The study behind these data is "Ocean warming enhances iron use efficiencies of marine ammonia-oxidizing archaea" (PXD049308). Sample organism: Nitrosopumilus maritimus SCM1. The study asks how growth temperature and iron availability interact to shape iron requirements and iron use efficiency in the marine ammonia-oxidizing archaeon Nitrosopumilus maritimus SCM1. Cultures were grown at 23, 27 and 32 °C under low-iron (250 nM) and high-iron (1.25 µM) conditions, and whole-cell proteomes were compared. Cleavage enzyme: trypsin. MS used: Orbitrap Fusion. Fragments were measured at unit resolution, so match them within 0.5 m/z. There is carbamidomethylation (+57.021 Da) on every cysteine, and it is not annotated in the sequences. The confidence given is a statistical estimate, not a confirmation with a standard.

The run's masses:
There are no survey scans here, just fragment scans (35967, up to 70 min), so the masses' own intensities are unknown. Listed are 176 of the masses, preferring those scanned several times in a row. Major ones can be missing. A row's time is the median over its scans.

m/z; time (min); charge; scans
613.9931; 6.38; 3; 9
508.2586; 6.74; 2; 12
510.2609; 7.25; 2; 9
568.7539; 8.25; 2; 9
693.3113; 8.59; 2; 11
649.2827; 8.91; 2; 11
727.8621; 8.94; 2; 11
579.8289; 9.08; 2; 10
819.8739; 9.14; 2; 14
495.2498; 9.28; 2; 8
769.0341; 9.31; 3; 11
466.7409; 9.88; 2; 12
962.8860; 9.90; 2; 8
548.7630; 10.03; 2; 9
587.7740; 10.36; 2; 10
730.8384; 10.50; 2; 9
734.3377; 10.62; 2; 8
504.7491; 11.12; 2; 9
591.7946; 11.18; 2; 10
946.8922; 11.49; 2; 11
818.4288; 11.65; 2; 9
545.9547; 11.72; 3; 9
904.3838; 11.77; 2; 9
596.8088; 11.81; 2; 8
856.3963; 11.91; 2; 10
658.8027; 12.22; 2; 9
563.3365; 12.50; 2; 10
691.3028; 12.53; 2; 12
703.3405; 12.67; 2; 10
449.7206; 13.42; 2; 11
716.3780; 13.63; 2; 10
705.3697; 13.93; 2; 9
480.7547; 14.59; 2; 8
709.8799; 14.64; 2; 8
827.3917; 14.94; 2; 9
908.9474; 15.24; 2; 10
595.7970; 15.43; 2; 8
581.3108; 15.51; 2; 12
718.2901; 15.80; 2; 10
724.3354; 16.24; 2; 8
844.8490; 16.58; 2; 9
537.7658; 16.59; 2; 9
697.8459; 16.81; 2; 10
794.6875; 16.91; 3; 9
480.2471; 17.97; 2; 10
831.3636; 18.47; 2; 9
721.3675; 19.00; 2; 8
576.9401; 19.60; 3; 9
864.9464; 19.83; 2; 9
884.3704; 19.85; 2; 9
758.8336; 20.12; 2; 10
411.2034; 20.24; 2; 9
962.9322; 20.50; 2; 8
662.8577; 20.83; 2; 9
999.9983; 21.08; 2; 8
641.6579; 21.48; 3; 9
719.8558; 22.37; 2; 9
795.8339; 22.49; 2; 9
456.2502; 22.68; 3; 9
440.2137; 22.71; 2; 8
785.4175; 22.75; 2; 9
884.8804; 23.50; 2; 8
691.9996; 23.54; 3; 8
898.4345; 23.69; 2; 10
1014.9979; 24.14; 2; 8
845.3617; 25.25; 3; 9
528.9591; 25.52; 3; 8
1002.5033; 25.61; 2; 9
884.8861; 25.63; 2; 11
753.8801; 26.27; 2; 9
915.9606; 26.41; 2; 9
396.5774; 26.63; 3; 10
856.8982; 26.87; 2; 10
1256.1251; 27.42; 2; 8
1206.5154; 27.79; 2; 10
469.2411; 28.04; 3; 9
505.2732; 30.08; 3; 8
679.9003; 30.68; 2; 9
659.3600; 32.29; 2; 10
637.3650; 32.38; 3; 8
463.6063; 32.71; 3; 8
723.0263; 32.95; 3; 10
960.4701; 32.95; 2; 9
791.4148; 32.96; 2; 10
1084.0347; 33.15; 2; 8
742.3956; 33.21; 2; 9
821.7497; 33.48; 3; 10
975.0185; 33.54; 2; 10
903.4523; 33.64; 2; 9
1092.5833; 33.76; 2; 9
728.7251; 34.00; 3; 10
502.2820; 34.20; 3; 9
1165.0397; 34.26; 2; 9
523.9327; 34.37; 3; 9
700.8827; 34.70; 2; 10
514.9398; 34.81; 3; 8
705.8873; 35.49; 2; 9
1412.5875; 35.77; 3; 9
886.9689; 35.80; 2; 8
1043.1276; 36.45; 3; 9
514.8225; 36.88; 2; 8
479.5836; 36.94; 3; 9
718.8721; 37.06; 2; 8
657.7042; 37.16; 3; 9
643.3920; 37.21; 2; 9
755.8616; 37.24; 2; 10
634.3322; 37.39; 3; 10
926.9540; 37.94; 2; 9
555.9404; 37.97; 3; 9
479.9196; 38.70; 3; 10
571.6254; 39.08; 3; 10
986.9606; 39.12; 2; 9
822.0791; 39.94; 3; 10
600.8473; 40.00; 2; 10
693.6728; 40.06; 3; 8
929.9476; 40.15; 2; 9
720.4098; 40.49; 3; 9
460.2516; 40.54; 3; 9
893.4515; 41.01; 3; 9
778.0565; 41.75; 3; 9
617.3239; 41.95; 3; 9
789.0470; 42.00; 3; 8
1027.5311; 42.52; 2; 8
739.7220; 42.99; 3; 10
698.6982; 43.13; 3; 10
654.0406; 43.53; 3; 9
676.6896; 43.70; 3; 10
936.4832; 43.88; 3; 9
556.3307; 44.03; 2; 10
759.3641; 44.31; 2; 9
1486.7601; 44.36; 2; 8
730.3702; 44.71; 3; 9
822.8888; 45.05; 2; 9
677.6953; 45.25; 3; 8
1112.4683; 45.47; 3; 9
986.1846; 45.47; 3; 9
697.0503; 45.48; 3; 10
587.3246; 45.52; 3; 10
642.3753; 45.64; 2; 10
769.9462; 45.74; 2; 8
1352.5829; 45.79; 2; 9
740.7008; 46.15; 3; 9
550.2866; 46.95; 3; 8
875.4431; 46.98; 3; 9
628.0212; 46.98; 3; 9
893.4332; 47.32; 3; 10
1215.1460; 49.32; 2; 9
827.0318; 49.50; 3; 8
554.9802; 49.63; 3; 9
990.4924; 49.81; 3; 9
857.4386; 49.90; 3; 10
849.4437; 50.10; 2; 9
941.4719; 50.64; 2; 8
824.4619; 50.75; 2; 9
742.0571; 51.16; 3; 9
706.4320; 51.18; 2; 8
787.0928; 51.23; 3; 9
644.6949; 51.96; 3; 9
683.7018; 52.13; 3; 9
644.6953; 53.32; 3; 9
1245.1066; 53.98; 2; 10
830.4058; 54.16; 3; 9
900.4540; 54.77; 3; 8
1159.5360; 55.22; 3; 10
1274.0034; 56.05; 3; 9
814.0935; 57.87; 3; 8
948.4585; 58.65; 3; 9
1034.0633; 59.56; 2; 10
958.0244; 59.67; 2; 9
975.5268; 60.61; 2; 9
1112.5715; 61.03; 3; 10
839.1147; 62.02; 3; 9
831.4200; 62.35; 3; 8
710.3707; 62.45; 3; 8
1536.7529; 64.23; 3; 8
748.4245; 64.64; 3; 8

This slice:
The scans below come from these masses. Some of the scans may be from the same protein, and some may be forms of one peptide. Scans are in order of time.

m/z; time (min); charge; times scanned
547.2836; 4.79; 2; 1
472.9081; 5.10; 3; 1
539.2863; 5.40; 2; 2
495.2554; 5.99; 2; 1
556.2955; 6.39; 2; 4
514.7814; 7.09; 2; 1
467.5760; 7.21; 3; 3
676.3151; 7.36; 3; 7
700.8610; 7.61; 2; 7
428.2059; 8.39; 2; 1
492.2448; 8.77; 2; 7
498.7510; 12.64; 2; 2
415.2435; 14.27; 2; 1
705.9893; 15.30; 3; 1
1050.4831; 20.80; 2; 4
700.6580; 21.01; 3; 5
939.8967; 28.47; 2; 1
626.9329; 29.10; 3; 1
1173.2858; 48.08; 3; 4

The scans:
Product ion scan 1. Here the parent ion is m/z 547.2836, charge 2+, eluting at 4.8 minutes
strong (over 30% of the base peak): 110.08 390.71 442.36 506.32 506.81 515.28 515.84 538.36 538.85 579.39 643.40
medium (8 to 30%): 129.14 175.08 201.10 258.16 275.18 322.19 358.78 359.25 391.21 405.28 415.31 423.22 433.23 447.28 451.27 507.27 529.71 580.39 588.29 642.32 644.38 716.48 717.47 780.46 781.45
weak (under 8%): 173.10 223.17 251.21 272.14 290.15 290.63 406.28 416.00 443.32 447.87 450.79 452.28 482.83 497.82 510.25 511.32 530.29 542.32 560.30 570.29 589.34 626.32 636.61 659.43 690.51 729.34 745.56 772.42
Hits:
#1 EAIHHAIM(ox)R [99%]
Peak annotations: y1+ at 175.08, y2+ at 322.19, y4+ at 506.32, y5+ at 643.40, y6+ at 780.46, y6++ at 390.71, y7++ at 447.28, y8++ at 482.83, b2+ at 201.10, b4+ at 451.27, b5+ at 588.29, b6+ at 659.43, b7+ at 772.42, y5-NH3+ at 626.32, b4-H2O+ at 433.23, b5-H2O+ at 570.29, a2+ at 173.10, a5+ at 560.30, p-H2O++ at 538.36, imm H at 110.08, b4+ iso1 at 452.28, b5+ iso1 at 589.34, y5+ iso1 at 644.38, y6+ iso1 at 781.45

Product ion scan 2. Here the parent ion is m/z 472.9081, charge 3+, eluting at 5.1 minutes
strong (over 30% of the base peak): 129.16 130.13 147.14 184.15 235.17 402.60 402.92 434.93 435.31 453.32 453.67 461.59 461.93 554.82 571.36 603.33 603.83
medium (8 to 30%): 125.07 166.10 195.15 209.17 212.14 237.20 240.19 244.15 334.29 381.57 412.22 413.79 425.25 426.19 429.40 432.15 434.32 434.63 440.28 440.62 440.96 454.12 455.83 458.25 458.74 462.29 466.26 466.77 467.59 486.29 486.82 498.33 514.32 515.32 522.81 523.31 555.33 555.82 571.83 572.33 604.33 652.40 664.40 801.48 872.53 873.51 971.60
Hits:
#1 NPPHVAHEM(ox)LQK [99%]
Peak annotations: y1+ at 147.14, y5+ at 664.40, y6+ at 801.48, y7+ at 872.53, y8+ at 971.60, y8++ at 486.29, y9++ at 554.82, y10++ at 603.33, y10+++ at 402.92, y11+++ at 435.31, b2+ at 212.14, b9++ at 515.32, b10++ at 571.83, y1-H2O+ at 129.16, a2+ at 184.15, y7+ iso1 at 873.51

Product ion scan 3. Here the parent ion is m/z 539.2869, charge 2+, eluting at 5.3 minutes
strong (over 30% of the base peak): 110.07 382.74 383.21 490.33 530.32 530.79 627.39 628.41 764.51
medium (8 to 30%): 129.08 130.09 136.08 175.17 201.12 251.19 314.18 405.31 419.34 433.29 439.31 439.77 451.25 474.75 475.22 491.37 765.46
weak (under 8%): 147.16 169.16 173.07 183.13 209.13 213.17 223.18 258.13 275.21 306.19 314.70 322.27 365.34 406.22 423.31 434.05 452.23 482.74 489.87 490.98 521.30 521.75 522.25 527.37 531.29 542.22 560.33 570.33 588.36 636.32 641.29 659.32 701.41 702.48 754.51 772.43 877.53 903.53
Against scan 1, this peptide measures about 15.99 Da lighter. Shared peaks include that scan's b2+, b4+, b5+, b6+, b7+ and y1+. Shifted by that mass, divided by the ion's charge: scan 1's y2+ to 306.19, y4+ to 490.33, y5+ to 627.39, y6+ to 764.51, y6++ to 382.74.
Hits:
#1 EAIHHAIMR [99%]
Peak annotations: y1+ at 175.17, y2+ at 306.19, y3+ at 419.34, y4+ at 490.33, y5+ at 627.39, y6+ at 764.51, y6++ at 382.74, y7+ at 877.53, y7++ at 439.31, y8++ at 474.75, b2+ at 201.12, b3+ at 314.18, b4+ at 451.25, b5+ at 588.36, b6+ at 659.32, b7+ at 772.43, b8+ at 903.53, b2-H2O+ at 183.13, b4-H2O+ at 433.29, b5-H2O+ at 570.33, b6-H2O+ at 641.29, b7-H2O+ at 754.51, a2+ at 173.07, a4+ at 423.31, a5+ at 560.33, p-H2O++ at 530.32, imm H at 110.07, b4+ iso1 at 452.23, y5+ iso1 at 628.41, y6+ iso1 at 765.46

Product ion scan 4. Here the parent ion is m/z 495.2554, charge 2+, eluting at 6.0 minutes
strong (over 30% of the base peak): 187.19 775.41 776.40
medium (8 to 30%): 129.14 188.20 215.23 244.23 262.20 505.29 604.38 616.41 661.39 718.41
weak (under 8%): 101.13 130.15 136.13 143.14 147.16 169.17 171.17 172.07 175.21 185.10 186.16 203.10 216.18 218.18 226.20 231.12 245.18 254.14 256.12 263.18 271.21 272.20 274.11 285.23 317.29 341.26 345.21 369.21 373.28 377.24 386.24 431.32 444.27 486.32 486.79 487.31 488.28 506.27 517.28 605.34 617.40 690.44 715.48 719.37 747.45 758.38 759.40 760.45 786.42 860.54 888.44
Hits:
#1 TLGNVQDSR [99%]
Peak annotations: y1+ at 175.21, y2+ at 262.20, y3+ at 377.24, y4+ at 505.29, y5+ at 604.38, y6+ at 718.41, y7+ at 775.41, y8+ at 888.44, b2+ at 215.23, b3+ at 272.20, b4+ at 386.24, y7-NH3+ at 758.38, b3-H2O+ at 254.14, b4-NH3+ at 369.21, a2+ at 187.19, a3+ or y2-H2O+ at 244.23, y4+ iso1 at 506.27, y5+ iso1 at 605.34, y6+ iso1 at 719.37, y7-NH3+ iso1 at 759.40, y7+ iso1 at 776.40

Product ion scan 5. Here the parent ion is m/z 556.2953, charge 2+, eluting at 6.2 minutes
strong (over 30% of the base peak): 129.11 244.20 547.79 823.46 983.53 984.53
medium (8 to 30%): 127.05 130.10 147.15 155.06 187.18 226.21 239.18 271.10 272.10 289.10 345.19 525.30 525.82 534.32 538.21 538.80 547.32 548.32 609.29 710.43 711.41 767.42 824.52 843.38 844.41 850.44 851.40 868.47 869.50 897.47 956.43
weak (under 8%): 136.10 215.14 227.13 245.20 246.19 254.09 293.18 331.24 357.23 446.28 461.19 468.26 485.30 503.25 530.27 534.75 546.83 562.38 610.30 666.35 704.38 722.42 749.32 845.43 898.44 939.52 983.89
Hits:
#1 KCLTYTTPK [99%]
Peak annotations: y1+ at 147.15, y2+ at 244.20, y3+ at 345.19, y4+ at 446.28, y5+ at 609.29, y6+ at 710.43, y7+ at 823.46, y8+ at 983.53, b2+ at 289.10, b4+ at 503.25, b5+ at 666.35, b6+ at 767.42, b7+ at 868.47, y1-H2O+ at 129.11, y2-H2O+ at 226.21, b2-H2O+ at 271.10, b2-NH3+ at 272.10, b4-H2O+ at 485.30, b6-H2O+ at 749.32, b7-H2O+ at 850.44, p-H2O++ at 547.79, imm Y at 136.10, y6+ iso1 at 711.41, y7+ iso1 at 824.52, b7+ iso1 at 869.50

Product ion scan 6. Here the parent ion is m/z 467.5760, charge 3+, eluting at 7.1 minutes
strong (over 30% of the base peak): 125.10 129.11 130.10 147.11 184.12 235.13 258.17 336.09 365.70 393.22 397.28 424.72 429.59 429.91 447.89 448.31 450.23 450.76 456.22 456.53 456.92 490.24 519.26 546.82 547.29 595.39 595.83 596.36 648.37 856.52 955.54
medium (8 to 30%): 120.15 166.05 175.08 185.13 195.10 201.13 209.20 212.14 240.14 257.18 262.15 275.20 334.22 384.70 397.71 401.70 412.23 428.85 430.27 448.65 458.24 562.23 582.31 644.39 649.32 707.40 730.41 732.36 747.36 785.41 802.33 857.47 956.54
Relative to scan 2, the neutral mass is about 16.00 Da lighter. Recurring here: that scan's b2+ and y1+. Shifted by that mass, divided by the ion's charge: that scan's y5+ to 648.37, y6+ to 785.41, y7+ to 856.52, y8+ to 955.54, y9++ to 546.82.
Hits:
#1 NPPHVAHEMLQK [99%]
Peak annotations: y1+ at 147.11, y2+ at 275.20, y4+ at 519.26, y5+ at 648.37, y6+ at 785.41, y6++ at 393.22, y7+ at 856.52, y7++ at 428.85, y8+ at 955.54, y9++ at 546.82, y10++ at 595.39, y11+++ at 429.91, b2+ at 212.14, y1-H2O+ at 129.11, y2-H2O+ at 257.18, a2+ at 184.12, b2-NH3+ or y3++ at 195.10, y5+ iso1 at 649.32, y7+ iso1 at 857.47, y8+ iso1 at 956.54

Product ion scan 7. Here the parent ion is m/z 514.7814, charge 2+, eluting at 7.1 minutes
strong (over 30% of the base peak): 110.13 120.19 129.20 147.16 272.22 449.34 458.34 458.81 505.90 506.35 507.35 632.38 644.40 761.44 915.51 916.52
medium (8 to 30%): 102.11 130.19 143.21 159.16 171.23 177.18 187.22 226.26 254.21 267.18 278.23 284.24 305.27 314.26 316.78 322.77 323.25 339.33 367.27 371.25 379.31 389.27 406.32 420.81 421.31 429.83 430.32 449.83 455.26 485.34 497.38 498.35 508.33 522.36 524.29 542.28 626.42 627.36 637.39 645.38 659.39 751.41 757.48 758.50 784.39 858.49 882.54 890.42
Hits:
#1 LGTLHTQMK [99%]
Peak annotations: y1+ at 147.16, y2+ at 278.23, y3+ at 406.32, y4+ at 507.35, y5+ at 644.40, y5++ at 322.77, y6+ at 757.48, y6++ at 379.31, y7+ at 858.49, y7++ at 429.83, y8+ at 915.51, y8++ at 458.34, b2+ at 171.23, b3+ at 272.22, b5+ at 522.36, b7+ at 751.41, b8+ at 882.54, y1-H2O+ at 129.20, y3-NH3+ at 389.27, y5-H2O+ at 626.42, b4-H2O+ at 367.27, a2+ at 143.21, b3-H2O+ or y4++ at 254.21, p-H2O++ at 505.90, imm H at 110.13, y4+ iso1 at 508.33, y5+ iso1 at 645.38, y6+ iso1 at 758.50, y8+ iso1 at 916.52

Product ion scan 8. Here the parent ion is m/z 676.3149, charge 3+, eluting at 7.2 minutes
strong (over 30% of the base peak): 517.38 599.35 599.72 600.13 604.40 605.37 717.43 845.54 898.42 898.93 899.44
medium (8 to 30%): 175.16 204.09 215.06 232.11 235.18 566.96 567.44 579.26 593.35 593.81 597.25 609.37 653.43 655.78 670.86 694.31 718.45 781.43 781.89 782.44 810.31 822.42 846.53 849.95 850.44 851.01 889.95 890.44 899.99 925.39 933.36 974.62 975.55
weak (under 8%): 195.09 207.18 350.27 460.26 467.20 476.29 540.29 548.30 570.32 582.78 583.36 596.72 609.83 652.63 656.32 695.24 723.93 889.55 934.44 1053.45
Hits:
#1 ACPHDNDDKEQISGTALR [99%]
Peak annotations: y1+ at 175.16, y4+ at 460.26, y5+ at 517.38, y6+ at 604.40, y7+ at 717.43, y8+ at 845.54, y9+ at 974.62, y11++ at 609.37, y13++ at 723.93, y14++ at 781.43, y15++ at 849.95, y16++ at 898.93, y16+++ at 599.72, b2+ at 232.11, b7+ at 810.31, b8+ at 925.39, b9+ at 1053.45, b11++ at 655.78, y16-H2O++ at 889.55, b10-H2O++ at 582.78, a2+ at 204.09, y6+ iso1 at 605.37, y7+ iso1 at 718.45, y8+ iso1 at 846.53, y9+ iso1 at 975.55

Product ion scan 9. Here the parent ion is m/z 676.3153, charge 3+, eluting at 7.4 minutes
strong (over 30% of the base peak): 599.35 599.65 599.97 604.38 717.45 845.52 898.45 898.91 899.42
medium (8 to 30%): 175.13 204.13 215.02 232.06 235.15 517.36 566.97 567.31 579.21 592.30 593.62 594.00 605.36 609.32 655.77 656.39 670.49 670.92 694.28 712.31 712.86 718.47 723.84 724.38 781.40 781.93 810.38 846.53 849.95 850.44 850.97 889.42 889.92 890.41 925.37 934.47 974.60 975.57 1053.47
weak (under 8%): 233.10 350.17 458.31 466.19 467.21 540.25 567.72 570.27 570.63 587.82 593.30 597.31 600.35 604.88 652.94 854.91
The same precursor as scan 8 and at about the same time. The peaks in common include that scan's y8+, y9+, y11++, y13++, y14++, y15++, y16++ and y16+++.
Hits:
#1 ACPHDNDDKEQISGTALR [99%]
Peak annotations: y1+ at 175.13, y5+ at 517.36, y6+ at 604.38, y7+ at 717.45, y8+ at 845.52, y9+ at 974.60, y11++ at 609.32, y13++ at 723.84, y14++ at 781.40, y15++ at 849.95, y15+++ at 567.31, y16++ at 898.91, y16+++ at 599.65, y17+++ at 652.94, b2+ at 232.06, b4+ at 466.19, b7+ at 810.38, b8+ at 925.37, b9+ at 1053.47, b11++ at 655.77, b12++ at 712.31, a2+ at 204.13, p-H2O+++ at 670.49, y7+ iso1 at 718.47, y8+ iso1 at 846.53, y9+ iso1 at 975.57

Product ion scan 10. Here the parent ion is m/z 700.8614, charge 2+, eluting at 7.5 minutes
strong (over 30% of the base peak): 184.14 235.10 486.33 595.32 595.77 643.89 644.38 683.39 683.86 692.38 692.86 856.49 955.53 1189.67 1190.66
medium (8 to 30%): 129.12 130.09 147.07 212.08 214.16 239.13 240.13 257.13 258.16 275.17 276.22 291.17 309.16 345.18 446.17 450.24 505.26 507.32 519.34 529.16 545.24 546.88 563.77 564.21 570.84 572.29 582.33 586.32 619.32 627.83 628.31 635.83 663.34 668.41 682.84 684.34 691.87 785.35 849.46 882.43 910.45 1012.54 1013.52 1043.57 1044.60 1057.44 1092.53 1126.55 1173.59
Same neutral mass as scan 6, at another charge and at about the same time. Shared peaks include scan 6's y1+, y2+, y4+, y6+, y7+, y8+, y9++ and y10++.
Hits:
#1 NPPHVAHEMLQK [99%]
Peak annotations: y1+ at 147.07, y2+ at 275.17, y4+ at 519.34, y6+ at 785.35, y7+ at 856.49, y8+ at 955.53, y9+ at 1092.53, y9++ at 546.88, y10+ at 1189.67, y10++ at 595.32, y11++ at 643.89, b2+ at 212.08, b3+ at 309.16, b4+ at 446.17, b5+ at 545.24, b8+ at 882.43, b10+ at 1126.55, b11++ at 627.83, y1-H2O+ at 129.12, y2-H2O+ at 257.13, y2-NH3+ at 258.16, b3-H2O+ at 291.17, a2+ at 184.14, p-H2O++ at 691.87, y10+ iso1 at 1190.66

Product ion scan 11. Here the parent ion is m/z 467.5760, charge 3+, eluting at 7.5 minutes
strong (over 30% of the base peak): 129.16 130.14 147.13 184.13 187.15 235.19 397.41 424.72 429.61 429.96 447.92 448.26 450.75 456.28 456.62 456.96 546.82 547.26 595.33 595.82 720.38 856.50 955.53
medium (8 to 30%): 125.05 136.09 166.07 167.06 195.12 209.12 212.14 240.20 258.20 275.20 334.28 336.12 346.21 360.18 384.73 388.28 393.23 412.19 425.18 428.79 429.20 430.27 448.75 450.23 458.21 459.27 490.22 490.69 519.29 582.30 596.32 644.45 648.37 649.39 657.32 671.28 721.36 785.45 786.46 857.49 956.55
Same precursor as scan 6 and at about the same time. The peaks in common include that scan's y6+, y6++, y7+, y7++, y8+, y9++, y10++ and y11+++.
Hits:
#1 NPPHVAHEMLQK [99%]
Peak annotations: y1+ at 147.13, y2+ at 275.20, y3+ at 388.28, y4+ at 519.29, y5+ at 648.37, y6+ at 785.45, y6++ at 393.23, y7+ at 856.50, y7++ at 428.79, y8+ at 955.53, y9++ at 546.82, y10++ at 595.33, y10+++ at 397.41, y11+++ at 429.61, b2+ at 212.14, y1-H2O+ at 129.16, y2-NH3+ at 258.20, a2+ at 184.13, b2-NH3+ or y3++ at 195.12, y6+ iso1 at 786.46, y7+ iso1 at 857.49, y8+ iso1 at 956.55

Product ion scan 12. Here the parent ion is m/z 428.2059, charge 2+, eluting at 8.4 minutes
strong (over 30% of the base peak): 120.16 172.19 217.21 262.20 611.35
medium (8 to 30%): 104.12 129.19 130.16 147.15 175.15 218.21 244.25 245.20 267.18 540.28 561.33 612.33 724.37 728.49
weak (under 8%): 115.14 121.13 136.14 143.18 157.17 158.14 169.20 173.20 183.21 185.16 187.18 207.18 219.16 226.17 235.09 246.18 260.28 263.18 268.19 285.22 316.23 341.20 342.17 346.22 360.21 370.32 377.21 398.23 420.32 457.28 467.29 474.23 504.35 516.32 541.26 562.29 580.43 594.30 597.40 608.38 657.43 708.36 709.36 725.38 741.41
Hits:
#1 MIAYDSR [99%]
Peak annotations: y1+ at 175.15, y2+ at 262.20, y3+ at 377.21, y4+ at 540.28, y5+ at 611.35, y6+ at 724.37, b2+ at 245.20, b3+ at 316.23, y1-H2O+ at 157.17, y1-NH3+ at 158.14, y2-H2O+ at 244.25, y3-NH3+ at 360.21, a2+ at 217.21, imm Y at 136.14, y4+ iso1 at 541.26, y5+ iso1 at 612.33, y6+ iso1 at 725.38

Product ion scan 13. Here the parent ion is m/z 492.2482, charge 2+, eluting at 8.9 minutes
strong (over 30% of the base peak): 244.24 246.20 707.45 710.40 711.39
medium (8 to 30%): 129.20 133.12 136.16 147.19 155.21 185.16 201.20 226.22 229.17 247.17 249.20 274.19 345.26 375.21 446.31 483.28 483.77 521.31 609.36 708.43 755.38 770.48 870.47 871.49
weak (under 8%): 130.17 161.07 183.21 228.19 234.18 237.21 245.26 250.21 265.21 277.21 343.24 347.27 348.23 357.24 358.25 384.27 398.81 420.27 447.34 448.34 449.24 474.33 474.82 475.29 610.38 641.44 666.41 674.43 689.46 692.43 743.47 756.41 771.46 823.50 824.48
Relative to scan 5, this peptide measures about 128.09 Da lighter. Recurring here: scan 5's y1+, y2+, y3+, y4+, y5+, y6+ and y7+. Moved by the same mass: that scan's b4+ to 375.21 (b3+ here).
Hits:
#1 CLTYTTPK [99%]
Peak annotations: y1+ at 147.19, y2+ at 244.24, y3+ at 345.26, y4+ at 446.31, y5+ at 609.36, y6+ at 710.40, y7+ at 823.50, b2+ at 274.19, b3+ at 375.21, y1-H2O+ at 129.20, y2-H2O+ at 226.22, y6-H2O+ at 692.43, b3-H2O+ at 357.24, a1+ at 133.12, a2+ at 246.20, p-H2O++ at 483.28, imm Y at 136.16, y4+ iso1 at 447.34, y5+ iso1 at 610.38, y6+ iso1 at 711.39, y7+ iso1 at 824.48

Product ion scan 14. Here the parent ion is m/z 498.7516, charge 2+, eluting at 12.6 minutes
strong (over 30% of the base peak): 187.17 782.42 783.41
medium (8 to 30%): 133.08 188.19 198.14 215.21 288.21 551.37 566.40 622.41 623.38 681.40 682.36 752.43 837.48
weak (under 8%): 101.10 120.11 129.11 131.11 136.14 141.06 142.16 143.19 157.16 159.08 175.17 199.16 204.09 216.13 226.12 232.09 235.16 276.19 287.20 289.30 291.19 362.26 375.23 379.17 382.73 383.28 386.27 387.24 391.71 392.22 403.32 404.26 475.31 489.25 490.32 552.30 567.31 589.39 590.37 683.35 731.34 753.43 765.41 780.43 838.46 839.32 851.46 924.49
Hits:
#1 TICAFQTR [99%]
Peak annotations: y1+ at 175.17, y2+ at 276.19, y3+ at 404.26, y4+ at 551.37, y5+ at 622.41, y6+ at 782.42, y6++ at 391.71, b2+ at 215.21, b3+ at 375.23, y1-H2O+ at 157.16, y3-H2O+ at 386.27, y3-NH3+ at 387.24, y6-NH3+ at 765.41, b2-NH3+ at 198.14, a2+ at 187.17, imm F at 120.11, y4+ iso1 at 552.30, y5+ iso1 at 623.38, y6+ iso1 at 783.41

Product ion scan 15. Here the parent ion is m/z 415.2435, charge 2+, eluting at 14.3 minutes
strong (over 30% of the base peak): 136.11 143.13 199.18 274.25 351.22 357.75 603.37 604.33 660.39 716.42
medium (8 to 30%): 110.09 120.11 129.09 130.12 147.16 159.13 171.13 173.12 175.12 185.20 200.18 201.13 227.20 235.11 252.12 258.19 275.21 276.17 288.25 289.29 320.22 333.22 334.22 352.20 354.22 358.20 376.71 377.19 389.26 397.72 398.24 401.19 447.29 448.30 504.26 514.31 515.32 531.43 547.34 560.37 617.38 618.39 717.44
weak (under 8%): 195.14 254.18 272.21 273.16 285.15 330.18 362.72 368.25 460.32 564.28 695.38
Hits:
#1 ILVDDVR [99%]
Peak annotations: y1+ at 175.12, y2+ at 274.25, y3+ at 389.26, y4+ at 504.26, y5+ at 603.37, y6+ at 716.42, b2+ at 227.20, a2+ at 199.18, y5+ iso1 at 604.33, y6+ iso1 at 717.44

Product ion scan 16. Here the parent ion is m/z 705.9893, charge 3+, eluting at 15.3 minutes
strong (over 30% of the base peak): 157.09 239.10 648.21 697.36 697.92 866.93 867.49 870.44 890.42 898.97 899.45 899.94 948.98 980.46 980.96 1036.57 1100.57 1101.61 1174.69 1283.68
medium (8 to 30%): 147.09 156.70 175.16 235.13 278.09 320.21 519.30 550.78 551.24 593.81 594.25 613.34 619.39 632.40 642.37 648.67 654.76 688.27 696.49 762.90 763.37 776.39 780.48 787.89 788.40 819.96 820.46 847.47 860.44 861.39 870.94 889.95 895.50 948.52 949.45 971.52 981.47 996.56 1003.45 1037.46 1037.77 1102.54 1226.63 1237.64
Hits:
#1 GVYGTNDTAHPGVAYTM(ox)SMK [90%]
#2 GVYGTNDTAHPGVAYTMSM(ox)K [10%]
The fragments leave the site open.
Peak annotations (top candidate): y1+ at 147.09, y2+ at 278.09, y5+ at 613.34, y6+ at 776.39, y7+ at 847.47, y9+ at 1003.45, y10+ at 1100.57, y10++ at 551.24, y11+ at 1237.64, y11++ at 619.39, y12++ at 654.76, y14++ at 762.90, y15++ at 819.96, y16++ at 870.44, y17++ at 898.97, y18++ at 980.46, b2+ at 157.09, b3+ at 320.21, y13-H2O++ at 696.49, y17-H2O++ at 889.95, y18-H2O++ at 971.52, b17-H2O++ at 867.49, y10+ iso1 at 1101.61

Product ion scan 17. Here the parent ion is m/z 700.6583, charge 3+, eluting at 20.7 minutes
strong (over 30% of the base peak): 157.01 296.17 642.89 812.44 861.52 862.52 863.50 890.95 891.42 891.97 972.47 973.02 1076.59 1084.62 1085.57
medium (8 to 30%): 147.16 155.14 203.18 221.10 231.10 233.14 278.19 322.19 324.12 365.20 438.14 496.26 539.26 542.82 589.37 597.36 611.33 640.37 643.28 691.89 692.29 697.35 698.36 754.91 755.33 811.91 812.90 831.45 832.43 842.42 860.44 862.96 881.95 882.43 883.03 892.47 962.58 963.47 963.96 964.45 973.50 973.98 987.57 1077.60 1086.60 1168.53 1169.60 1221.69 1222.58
Against scan 16, this peptide measures about 15.99 Da lighter. Recurring here: scan 16's b2+, y1+ and y2+. Moved by the same mass, divided by the ion's charge: scan 16's y5+ to 597.36, y7+ to 831.45, y9+ to 987.57, y10+ to 1084.62, y10++ to 542.82.
Hits:
#1 GVYGTNDTAHPGVAYTMSMK [99%]
Peak annotations: y1+ at 147.16, y2+ at 278.19, y3+ at 365.20, y4+ at 496.26, y5+ at 597.36, y7+ at 831.45, y9+ at 987.57, y10+ at 1084.62, y10++ at 542.82, y11+ at 1221.69, y11++ at 611.33, y13++ at 697.35, y14++ at 755.33, y15++ at 811.91, y17++ at 890.95, y18++ at 972.47, b2+ at 157.01, y10+ iso1 at 1085.57, y11+ iso1 at 1222.58

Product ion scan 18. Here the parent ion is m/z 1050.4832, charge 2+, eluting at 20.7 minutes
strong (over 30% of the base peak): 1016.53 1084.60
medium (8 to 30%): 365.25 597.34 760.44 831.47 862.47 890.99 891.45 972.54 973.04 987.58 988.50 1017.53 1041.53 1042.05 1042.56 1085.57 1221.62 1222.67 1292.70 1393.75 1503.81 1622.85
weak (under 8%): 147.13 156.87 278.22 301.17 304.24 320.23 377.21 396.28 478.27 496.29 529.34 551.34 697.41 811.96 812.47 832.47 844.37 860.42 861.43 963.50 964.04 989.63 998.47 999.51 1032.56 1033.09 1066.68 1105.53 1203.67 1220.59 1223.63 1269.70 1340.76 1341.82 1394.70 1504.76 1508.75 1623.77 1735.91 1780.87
The same neutral mass as scan 17, at another charge and at about the same time. The peaks in common include that scan's y7+, y9+, y10+, y11+, y13++, y15++, y17++ and y18++.
Hits:
#1 GVYGTNDTAHPGVAYTMSMK [99%]
Peak annotations: y1+ at 147.13, y2+ at 278.22, y3+ at 365.25, y4+ at 496.29, y5+ at 597.34, y6+ at 760.44, y7+ at 831.47, y9+ at 987.58, y10+ at 1084.60, y11+ at 1221.62, y12+ at 1292.70, y13+ at 1393.75, y13++ at 697.41, y14+ at 1508.75, y15+ at 1622.85, y15++ at 811.96, y17+ at 1780.87, y17++ at 890.99, y18++ at 972.54, b3+ at 320.23, b4+ at 377.21, b10+ at 1016.53, b13+ at 1269.70, b14+ at 1340.76, b15+ at 1503.81, b17+ at 1735.91, y10-H2O+ at 1066.68, y11-H2O+ at 1203.67, y18-H2O++ at 963.50, b9-H2O+ at 861.43, b9-NH3+ at 862.47, b10-H2O+ at 998.47, a10+ at 988.50, p-H2O++ at 1041.53, y7+ iso1 at 832.47, b10+ iso1 at 1017.53, y10+ iso1 at 1085.57, y11+ iso1 at 1222.67, b14+ iso1 at 1341.82, y13+ iso1 at 1394.70, b15+ iso1 at 1504.76, y15+ iso1 at 1623.77

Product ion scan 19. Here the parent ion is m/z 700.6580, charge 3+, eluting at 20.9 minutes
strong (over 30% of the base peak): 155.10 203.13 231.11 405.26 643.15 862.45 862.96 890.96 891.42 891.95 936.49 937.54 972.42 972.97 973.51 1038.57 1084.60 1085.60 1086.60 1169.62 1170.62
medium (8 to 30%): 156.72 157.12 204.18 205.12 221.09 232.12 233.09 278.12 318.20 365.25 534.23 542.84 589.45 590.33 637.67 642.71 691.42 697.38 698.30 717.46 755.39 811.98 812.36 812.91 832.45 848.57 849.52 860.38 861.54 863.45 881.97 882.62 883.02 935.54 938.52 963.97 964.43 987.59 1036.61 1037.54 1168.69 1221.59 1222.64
Same neutral mass as scan 18, at another charge and at about the same time. Shared peaks include scan 18's y3+, y9+, y10+, y11+, y13++, y15++, y17++ and y18++.
Hits:
#1 GVYGTNDTAHPGVAYTMSMK [99%]
Peak annotations: y2+ at 278.12, y3+ at 365.25, y9+ at 987.59, y10+ at 1084.60, y10++ at 542.84, y11+ at 1221.59, y13++ at 697.38, y15++ at 811.98, y16++ at 862.45, y17++ at 890.96, y18++ at 972.42, b2+ at 157.12, y10+ iso1 at 1085.60, y11+ iso1 at 1222.64

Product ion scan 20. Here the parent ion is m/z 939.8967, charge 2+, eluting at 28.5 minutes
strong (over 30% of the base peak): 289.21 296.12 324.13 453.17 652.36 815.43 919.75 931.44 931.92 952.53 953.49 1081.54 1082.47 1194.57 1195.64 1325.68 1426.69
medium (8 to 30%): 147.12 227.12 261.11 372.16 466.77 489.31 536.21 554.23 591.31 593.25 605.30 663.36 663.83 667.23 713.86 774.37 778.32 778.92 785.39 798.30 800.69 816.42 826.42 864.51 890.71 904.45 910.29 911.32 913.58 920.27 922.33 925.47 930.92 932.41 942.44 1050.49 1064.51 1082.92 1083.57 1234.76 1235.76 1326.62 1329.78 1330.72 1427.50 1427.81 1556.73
Hits:
#1 CYETMIEHYYAENR [99%]
Peak annotations: y2+ at 289.21, y4+ at 489.31, y5+ at 652.36, y6+ at 815.43, y7+ at 952.53, y8+ at 1081.54, y9+ at 1194.57, y10+ at 1325.68, y10++ at 663.36, y11+ at 1426.69, y11++ at 713.86, y12++ at 778.32, b2+ at 324.13, b3+ at 453.17, b4+ at 554.23, b6+ at 798.30, b8+ at 1064.51, b4-H2O+ at 536.21, b5-H2O+ at 667.23, a2+ at 296.12, p-H2O++ at 930.92, y6+ iso1 at 816.42, y7+ iso1 at 953.49, y8+ iso1 at 1082.47, y9+ iso1 at 1195.64, y10+ iso1 at 1326.62, y11+ iso1 at 1427.50

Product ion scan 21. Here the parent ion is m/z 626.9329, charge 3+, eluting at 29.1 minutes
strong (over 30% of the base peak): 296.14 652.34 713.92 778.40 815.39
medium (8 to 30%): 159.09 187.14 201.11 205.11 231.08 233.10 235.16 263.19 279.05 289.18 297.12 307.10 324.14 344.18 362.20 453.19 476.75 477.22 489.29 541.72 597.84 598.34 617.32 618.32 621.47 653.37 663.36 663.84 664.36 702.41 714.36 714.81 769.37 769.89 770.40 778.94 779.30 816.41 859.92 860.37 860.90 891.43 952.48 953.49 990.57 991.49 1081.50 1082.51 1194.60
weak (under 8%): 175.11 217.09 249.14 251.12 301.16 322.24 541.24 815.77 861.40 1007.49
Same neutral mass as scan 20, at another charge. Shared peaks include scan 20's y5+, y6+, y7+, y8+, y9+, y10++, y11++ and y12++.
Hits:
#1 CYETMIEHYYAENR [99%]
Peak annotations: y1+ at 175.11, y2+ at 289.18, y4+ at 489.29, y5+ at 652.34, y6+ at 815.39, y7+ at 952.48, y7++ at 476.75, y8+ at 1081.50, y8++ at 541.72, y9+ at 1194.60, y9++ at 597.84, y10++ at 663.36, y11++ at 713.92, y12++ at 778.40, y13++ at 860.37, b2+ at 324.14, b3+ at 453.19, a2+ at 296.14, y5+ iso1 at 653.37, y7+ iso1 at 953.49, y8+ iso1 at 1082.51

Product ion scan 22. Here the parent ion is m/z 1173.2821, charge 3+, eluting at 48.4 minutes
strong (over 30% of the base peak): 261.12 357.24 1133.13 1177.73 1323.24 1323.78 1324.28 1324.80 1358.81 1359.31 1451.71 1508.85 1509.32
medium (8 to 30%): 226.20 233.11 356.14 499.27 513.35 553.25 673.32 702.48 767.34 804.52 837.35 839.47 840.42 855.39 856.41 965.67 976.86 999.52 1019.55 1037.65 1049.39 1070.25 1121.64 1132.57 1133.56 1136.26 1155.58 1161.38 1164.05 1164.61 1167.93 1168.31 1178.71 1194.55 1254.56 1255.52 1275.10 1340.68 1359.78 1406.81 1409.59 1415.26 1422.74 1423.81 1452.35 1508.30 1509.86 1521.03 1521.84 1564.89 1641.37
Hits:
#1 EMIQNGQAPSQFILRPEVAQ(deam)VILDHPKPFVD [35%]
#2 EMIQN(deam)GQAPSQFILRPEVAQVILDHPKPFVD [30%]
#3 EMIQNGQ(deam)APSQFILRPEVAQVILDHPKPFVD [10%]
#4 something else [25%]
The fragments leave the site open.
Peak annotations (top candidate): y2+ at 233.11, y6+ at 702.48, y7+ at 839.47, y18++ at 1037.65, y20++ at 1167.93, y22++ at 1275.10, y23++ at 1323.78, y24++ at 1359.31, y26++ at 1451.71, y27++ at 1508.85, b2+ at 261.12, b6+ at 673.32, b24++ at 1340.68, b3-H2O+ at 356.14, b8-NH3+ at 855.39

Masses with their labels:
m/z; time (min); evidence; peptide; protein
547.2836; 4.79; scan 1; EAIHHAIM(ox)R; sat
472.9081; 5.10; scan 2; NPPHVAHEM(ox)LQK; sat
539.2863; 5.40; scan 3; EAIHHAIMR; sat
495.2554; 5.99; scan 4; TLGNVQDSR; Translin (A9A431)
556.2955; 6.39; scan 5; KCLTYTTPK; sat
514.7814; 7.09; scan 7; LGTLHTQMK; sat
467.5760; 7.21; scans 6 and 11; NPPHVAHEMLQK; sat
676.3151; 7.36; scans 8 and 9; ACPHDNDDKEQISGTALR; sat
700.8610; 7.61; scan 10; NPPHVAHEMLQK; sat
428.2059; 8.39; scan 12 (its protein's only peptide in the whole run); MIAYDSR; DUF373 family protein (A9A3P9) (rests on one peptide)
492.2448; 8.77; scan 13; CLTYTTPK; sat
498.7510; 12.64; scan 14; TICAFQTR; sat
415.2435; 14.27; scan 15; ILVDDVR; Translin (A9A431)
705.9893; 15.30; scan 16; GVYGTNDTAHPGVAYTM(ox)SMK (site uncertain); sat
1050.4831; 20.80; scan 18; GVYGTNDTAHPGVAYTMSMK; sat
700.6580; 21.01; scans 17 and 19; GVYGTNDTAHPGVAYTMSMK; sat
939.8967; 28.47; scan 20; CYETMIEHYYAENR; sat
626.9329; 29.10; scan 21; CYETMIEHYYAENR; sat
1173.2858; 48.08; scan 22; EMIQNGQAPSQFILRPEVAQ(deam)VILDHPKPFVD (only a guess); sat, if the peptide is right

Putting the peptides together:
- Scans 1, 2, 3, 5, 6, 7, 8, 9, 10, 11, 13, 14, 16, 17, 18, 19, 20 and 21: 9 peptides of Sulfate adenylyltransferase (sat, A9A541). These scans cover residues 125-144, 184-203, 234-247, 250-258, 264-272 and 323-349 of its 380 residues. Scan 22 may belong here too.
- Scans 4 and 15: 2 peptides of Translin (Nmar_0319, A9A431). These scans cover residues 16-24 and 177-183 of its 204 residues.